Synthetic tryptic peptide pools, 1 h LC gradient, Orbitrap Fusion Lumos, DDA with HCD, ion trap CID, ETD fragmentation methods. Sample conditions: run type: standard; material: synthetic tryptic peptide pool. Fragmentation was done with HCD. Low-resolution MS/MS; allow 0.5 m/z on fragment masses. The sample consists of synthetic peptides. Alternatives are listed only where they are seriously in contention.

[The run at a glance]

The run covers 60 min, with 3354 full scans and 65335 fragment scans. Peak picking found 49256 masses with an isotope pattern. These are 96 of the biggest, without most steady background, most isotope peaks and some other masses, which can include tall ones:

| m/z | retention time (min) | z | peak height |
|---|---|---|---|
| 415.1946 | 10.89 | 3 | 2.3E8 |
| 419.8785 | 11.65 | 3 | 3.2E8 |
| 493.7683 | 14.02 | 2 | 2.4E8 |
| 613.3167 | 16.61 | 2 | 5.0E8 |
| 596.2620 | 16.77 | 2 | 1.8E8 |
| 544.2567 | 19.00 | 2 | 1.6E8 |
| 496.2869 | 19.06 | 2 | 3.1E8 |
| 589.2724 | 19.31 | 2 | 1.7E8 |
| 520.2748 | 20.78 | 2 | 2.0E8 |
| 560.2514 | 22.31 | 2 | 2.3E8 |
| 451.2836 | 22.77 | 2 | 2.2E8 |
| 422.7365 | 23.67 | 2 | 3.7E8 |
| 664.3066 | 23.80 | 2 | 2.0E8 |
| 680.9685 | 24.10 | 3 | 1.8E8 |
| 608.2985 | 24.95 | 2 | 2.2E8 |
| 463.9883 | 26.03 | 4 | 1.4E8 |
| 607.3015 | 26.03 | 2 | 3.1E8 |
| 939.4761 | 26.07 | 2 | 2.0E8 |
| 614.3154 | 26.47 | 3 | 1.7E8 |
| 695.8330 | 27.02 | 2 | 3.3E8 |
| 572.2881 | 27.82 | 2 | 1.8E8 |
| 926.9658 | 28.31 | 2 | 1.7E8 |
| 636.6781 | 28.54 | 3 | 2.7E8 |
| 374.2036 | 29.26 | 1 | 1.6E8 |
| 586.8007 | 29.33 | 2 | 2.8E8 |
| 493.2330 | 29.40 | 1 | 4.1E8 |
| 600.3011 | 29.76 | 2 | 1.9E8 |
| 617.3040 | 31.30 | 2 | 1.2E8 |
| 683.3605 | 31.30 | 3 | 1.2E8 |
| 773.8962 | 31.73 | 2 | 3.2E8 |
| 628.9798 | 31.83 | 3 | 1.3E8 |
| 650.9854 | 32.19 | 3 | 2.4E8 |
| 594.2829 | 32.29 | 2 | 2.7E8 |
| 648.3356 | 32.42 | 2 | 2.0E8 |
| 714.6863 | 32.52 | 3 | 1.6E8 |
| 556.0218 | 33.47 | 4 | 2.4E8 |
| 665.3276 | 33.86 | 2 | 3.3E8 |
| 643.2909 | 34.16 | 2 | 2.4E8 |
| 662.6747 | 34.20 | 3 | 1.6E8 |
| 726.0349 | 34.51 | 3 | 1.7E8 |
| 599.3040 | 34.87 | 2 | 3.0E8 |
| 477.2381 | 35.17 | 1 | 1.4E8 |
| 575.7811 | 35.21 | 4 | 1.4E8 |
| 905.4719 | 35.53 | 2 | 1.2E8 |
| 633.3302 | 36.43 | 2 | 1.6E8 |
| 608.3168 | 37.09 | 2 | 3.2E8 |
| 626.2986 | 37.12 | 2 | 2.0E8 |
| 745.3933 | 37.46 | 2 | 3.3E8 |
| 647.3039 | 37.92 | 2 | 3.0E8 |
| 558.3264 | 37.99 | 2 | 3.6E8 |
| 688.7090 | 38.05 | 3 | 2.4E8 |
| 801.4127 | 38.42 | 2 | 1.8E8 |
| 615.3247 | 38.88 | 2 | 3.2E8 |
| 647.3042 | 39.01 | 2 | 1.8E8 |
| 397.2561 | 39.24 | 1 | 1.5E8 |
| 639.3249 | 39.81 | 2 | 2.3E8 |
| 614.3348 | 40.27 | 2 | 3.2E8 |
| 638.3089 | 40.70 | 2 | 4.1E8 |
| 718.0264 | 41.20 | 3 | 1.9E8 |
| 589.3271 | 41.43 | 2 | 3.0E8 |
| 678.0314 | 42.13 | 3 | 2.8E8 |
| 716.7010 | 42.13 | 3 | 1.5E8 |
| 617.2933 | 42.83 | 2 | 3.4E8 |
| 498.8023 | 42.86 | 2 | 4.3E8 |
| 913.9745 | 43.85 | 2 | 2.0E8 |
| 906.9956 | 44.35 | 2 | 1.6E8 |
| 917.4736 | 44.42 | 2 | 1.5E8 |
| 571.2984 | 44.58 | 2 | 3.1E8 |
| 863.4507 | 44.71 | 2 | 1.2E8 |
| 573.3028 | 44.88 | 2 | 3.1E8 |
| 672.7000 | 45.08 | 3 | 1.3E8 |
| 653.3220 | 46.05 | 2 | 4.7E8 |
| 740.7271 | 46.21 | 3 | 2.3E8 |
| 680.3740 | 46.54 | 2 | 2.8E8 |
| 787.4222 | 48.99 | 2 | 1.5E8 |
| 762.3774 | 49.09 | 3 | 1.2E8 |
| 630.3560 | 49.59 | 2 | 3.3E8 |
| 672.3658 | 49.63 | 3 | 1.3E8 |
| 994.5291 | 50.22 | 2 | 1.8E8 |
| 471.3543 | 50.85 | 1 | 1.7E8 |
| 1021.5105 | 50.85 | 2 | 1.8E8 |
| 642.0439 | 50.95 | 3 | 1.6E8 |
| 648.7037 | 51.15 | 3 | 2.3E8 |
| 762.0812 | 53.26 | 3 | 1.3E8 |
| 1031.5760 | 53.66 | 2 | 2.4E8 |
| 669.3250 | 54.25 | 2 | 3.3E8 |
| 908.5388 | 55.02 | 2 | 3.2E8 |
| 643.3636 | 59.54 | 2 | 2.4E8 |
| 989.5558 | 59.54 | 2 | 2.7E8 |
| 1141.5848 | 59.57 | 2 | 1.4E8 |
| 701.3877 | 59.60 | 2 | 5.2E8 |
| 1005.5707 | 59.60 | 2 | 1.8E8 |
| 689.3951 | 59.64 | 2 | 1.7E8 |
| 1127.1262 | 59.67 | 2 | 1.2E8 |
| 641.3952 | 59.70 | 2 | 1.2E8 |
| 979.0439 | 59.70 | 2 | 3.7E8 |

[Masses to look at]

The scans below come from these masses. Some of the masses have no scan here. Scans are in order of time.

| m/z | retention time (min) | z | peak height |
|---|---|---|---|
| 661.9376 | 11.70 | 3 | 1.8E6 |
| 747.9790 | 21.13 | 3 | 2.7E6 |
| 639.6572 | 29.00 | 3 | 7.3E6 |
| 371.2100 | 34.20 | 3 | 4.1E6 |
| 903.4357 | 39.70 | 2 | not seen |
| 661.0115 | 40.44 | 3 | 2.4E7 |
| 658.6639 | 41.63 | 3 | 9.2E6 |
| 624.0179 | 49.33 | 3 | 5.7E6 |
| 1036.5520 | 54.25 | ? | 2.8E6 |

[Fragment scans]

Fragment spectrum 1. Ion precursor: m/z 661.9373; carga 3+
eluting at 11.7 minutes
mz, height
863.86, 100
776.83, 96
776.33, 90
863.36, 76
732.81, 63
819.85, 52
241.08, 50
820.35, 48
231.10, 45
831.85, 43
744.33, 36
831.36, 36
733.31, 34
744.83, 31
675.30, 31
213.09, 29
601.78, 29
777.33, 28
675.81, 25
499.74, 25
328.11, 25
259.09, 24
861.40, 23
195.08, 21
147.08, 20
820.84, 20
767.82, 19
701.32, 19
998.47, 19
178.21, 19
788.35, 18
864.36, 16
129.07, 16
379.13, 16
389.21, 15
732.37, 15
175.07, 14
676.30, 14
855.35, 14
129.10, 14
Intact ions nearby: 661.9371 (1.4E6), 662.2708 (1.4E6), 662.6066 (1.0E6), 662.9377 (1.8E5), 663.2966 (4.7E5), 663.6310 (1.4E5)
Rank 1: EQMGEAMSDGWEIEEDK (high, 90%)
Peak identities: 863.86 is y15^2, 732.81 is b13^2, 195.08 is b3^2, 147.08 is y1, 788.35 is b14-18^2, 389.21 is b7^2 or b3

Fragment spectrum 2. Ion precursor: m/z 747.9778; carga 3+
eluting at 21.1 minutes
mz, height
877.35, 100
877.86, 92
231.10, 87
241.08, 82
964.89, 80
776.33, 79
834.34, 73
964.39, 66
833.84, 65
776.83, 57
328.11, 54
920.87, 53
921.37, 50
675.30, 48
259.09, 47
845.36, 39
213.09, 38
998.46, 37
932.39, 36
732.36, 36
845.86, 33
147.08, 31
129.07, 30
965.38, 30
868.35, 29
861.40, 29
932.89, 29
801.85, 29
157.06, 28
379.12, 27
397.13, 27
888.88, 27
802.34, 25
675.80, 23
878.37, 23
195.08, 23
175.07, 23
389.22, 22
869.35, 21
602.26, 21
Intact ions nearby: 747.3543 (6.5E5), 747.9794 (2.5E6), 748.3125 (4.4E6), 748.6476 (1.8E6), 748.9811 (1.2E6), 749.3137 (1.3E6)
Rank 1: no peptide assigned

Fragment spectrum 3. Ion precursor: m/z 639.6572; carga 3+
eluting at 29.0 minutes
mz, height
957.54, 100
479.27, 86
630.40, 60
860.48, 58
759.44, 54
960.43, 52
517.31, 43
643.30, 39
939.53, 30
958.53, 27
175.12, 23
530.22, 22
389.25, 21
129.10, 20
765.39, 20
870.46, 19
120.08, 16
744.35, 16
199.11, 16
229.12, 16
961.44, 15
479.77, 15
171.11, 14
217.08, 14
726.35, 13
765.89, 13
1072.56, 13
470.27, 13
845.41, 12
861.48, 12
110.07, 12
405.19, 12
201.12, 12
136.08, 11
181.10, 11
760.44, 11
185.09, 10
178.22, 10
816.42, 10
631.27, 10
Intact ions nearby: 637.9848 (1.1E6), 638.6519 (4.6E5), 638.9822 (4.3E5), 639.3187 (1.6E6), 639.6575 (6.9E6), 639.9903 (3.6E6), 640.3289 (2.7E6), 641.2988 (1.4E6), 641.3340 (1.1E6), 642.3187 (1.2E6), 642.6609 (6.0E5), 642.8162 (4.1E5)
Rank 1: SEMGQLRQENELLQNK (low, 45%) or MTHM[Oxidation]LNAAADRVKWTR (very low, 5%) or M[Oxidation]THMLNAAADRVKWTR (very low, 5%)
Peak identities (top candidate): 530.22 is b9^2, 389.25 is y3, 129.10 is y1-18, 744.35 is y6, 199.11 is b2-18, 217.08 is b2, 726.35 is y6-18, 405.19 is b4

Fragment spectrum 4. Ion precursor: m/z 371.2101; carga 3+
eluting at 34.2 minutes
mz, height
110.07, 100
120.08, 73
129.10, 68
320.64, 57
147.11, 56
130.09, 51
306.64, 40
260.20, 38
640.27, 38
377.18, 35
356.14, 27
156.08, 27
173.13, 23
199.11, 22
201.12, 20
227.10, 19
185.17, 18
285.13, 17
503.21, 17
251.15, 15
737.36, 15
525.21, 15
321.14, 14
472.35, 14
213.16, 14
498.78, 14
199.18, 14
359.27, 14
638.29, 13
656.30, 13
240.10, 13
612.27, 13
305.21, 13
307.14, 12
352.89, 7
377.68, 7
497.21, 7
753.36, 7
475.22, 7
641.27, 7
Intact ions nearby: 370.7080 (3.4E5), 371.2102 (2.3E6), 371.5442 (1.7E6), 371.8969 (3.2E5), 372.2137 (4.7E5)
Rank 1: SGDVIPWIPK (high, 90%)
Peak identities: 129.10 is y1-18, 320.64 is y5^2, 147.11 is y1, 260.20 is b3, 640.27 is y5, 377.18 is y6^2, 227.10 is y2-17, 285.13 is b6^2, 737.36 is b7-18, 472.35 is b5, 359.27 is b4, 753.36 is y6, 641.27 is y5+i

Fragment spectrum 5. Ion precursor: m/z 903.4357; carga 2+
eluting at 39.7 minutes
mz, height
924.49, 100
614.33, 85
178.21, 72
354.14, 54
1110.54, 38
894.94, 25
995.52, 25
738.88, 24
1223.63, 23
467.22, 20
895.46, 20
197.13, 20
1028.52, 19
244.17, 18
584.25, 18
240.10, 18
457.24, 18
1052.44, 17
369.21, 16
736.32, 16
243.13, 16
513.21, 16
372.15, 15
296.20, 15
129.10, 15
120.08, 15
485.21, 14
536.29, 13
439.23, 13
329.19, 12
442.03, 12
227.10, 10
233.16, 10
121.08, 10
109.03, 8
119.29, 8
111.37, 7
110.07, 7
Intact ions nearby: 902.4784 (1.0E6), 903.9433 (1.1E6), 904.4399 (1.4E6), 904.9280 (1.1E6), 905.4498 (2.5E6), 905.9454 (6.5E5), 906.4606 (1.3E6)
Rank 1: EQNLVAVQC[Carbamidomethyl]QGHIFY (very high, 99%)
Peak identities: 924.49 is y7, 354.14 is b3-18, 467.22 is b4-18, 584.25 is b5, 240.10 is b2-18, 457.24 is a4, 1052.44 is y8, 736.32 is b7-18, 372.15 is b3, 120.08 is F immonium, 485.21 is b4, 329.19 is y2, 442.03 is y3

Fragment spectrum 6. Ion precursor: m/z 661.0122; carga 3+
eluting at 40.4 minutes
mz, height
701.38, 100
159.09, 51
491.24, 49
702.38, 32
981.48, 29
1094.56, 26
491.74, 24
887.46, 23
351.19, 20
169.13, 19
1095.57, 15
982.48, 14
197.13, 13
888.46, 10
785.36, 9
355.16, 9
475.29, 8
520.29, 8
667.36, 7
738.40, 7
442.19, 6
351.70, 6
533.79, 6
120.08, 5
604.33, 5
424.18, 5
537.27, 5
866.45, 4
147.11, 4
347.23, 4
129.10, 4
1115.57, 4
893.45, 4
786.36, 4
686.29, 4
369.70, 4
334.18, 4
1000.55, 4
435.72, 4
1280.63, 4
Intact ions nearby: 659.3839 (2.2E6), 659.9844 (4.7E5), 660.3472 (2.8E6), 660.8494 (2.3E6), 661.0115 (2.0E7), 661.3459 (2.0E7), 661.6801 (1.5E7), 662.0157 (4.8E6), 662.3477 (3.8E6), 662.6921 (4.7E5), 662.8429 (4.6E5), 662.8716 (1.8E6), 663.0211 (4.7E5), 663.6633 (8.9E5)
Rank 1: IQRIQNLDLWEFFCR (high, 90%)
Peak identities: 701.38 is y5, 159.09 is W immonium, 491.24 is b8^2, 702.38 is y5+i, 981.48 is b8, 1094.56 is b9, 887.46 is y6, 351.19 is y5^2, 1095.57 is b9+i, 982.48 is b8+i, 888.46 is y6+i, 120.08 is F immonium, 866.45 is b7, 1115.57 is y8, 1000.55 is y7, 1280.63 is b10

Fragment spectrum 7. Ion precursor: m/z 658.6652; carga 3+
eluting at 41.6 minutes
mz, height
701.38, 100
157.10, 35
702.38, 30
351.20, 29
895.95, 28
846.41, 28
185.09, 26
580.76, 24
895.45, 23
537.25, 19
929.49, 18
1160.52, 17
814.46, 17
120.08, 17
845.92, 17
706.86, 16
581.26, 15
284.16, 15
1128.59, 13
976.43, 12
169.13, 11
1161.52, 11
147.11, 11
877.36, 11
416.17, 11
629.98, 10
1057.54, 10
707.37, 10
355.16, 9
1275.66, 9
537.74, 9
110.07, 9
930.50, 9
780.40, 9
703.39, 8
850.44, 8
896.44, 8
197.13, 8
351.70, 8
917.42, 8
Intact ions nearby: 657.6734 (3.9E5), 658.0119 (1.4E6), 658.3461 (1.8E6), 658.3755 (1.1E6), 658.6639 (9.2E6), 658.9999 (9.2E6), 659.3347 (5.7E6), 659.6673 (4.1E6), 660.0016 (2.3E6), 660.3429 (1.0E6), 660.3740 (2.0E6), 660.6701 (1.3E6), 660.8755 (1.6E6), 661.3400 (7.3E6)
Rank 1: AENTGVELDDVWELQKK (high, 90%)
Peak identities: 701.38 is b7, 702.38 is b7+i, 351.20 is b7^2, 580.76 is y9^2, 929.49 is b9, 1160.52 is y9, 814.46 is b8, 1161.52 is y9+i, 147.11 is y1, 416.17 is b4, 780.40 is y13^2, 850.44 is b15^2

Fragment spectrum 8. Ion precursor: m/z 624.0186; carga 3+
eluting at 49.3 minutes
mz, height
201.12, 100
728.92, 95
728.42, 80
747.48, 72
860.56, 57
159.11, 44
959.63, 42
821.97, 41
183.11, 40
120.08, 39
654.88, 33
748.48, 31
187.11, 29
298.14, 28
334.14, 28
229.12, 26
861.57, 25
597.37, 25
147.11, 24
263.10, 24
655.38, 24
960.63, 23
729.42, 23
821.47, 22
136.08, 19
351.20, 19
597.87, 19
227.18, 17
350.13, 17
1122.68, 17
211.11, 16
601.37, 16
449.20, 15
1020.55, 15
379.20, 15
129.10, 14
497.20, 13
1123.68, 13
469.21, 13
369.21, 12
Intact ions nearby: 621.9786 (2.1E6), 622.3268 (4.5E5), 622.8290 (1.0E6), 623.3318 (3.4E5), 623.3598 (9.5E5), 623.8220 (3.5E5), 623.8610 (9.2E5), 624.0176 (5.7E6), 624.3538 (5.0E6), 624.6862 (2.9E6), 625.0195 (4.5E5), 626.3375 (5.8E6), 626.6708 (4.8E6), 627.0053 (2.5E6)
Rank 1: not identified

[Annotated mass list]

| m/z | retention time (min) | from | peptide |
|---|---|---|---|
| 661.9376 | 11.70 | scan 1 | EQMGEAMSDGWEIEEDK |
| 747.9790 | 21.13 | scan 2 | unlabelled |
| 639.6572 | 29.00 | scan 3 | SEMGQLRQENELLQNK (only a guess) |
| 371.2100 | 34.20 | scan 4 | SGDVIPWIPK |
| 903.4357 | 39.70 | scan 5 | EQNLVAVQC[Carbamidomethyl]QGHIFY |
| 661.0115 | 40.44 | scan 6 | IQRIQNLDLWEFFCR |
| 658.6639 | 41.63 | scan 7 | AENTGVELDDVWELQKK |
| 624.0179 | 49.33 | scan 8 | unlabelled |
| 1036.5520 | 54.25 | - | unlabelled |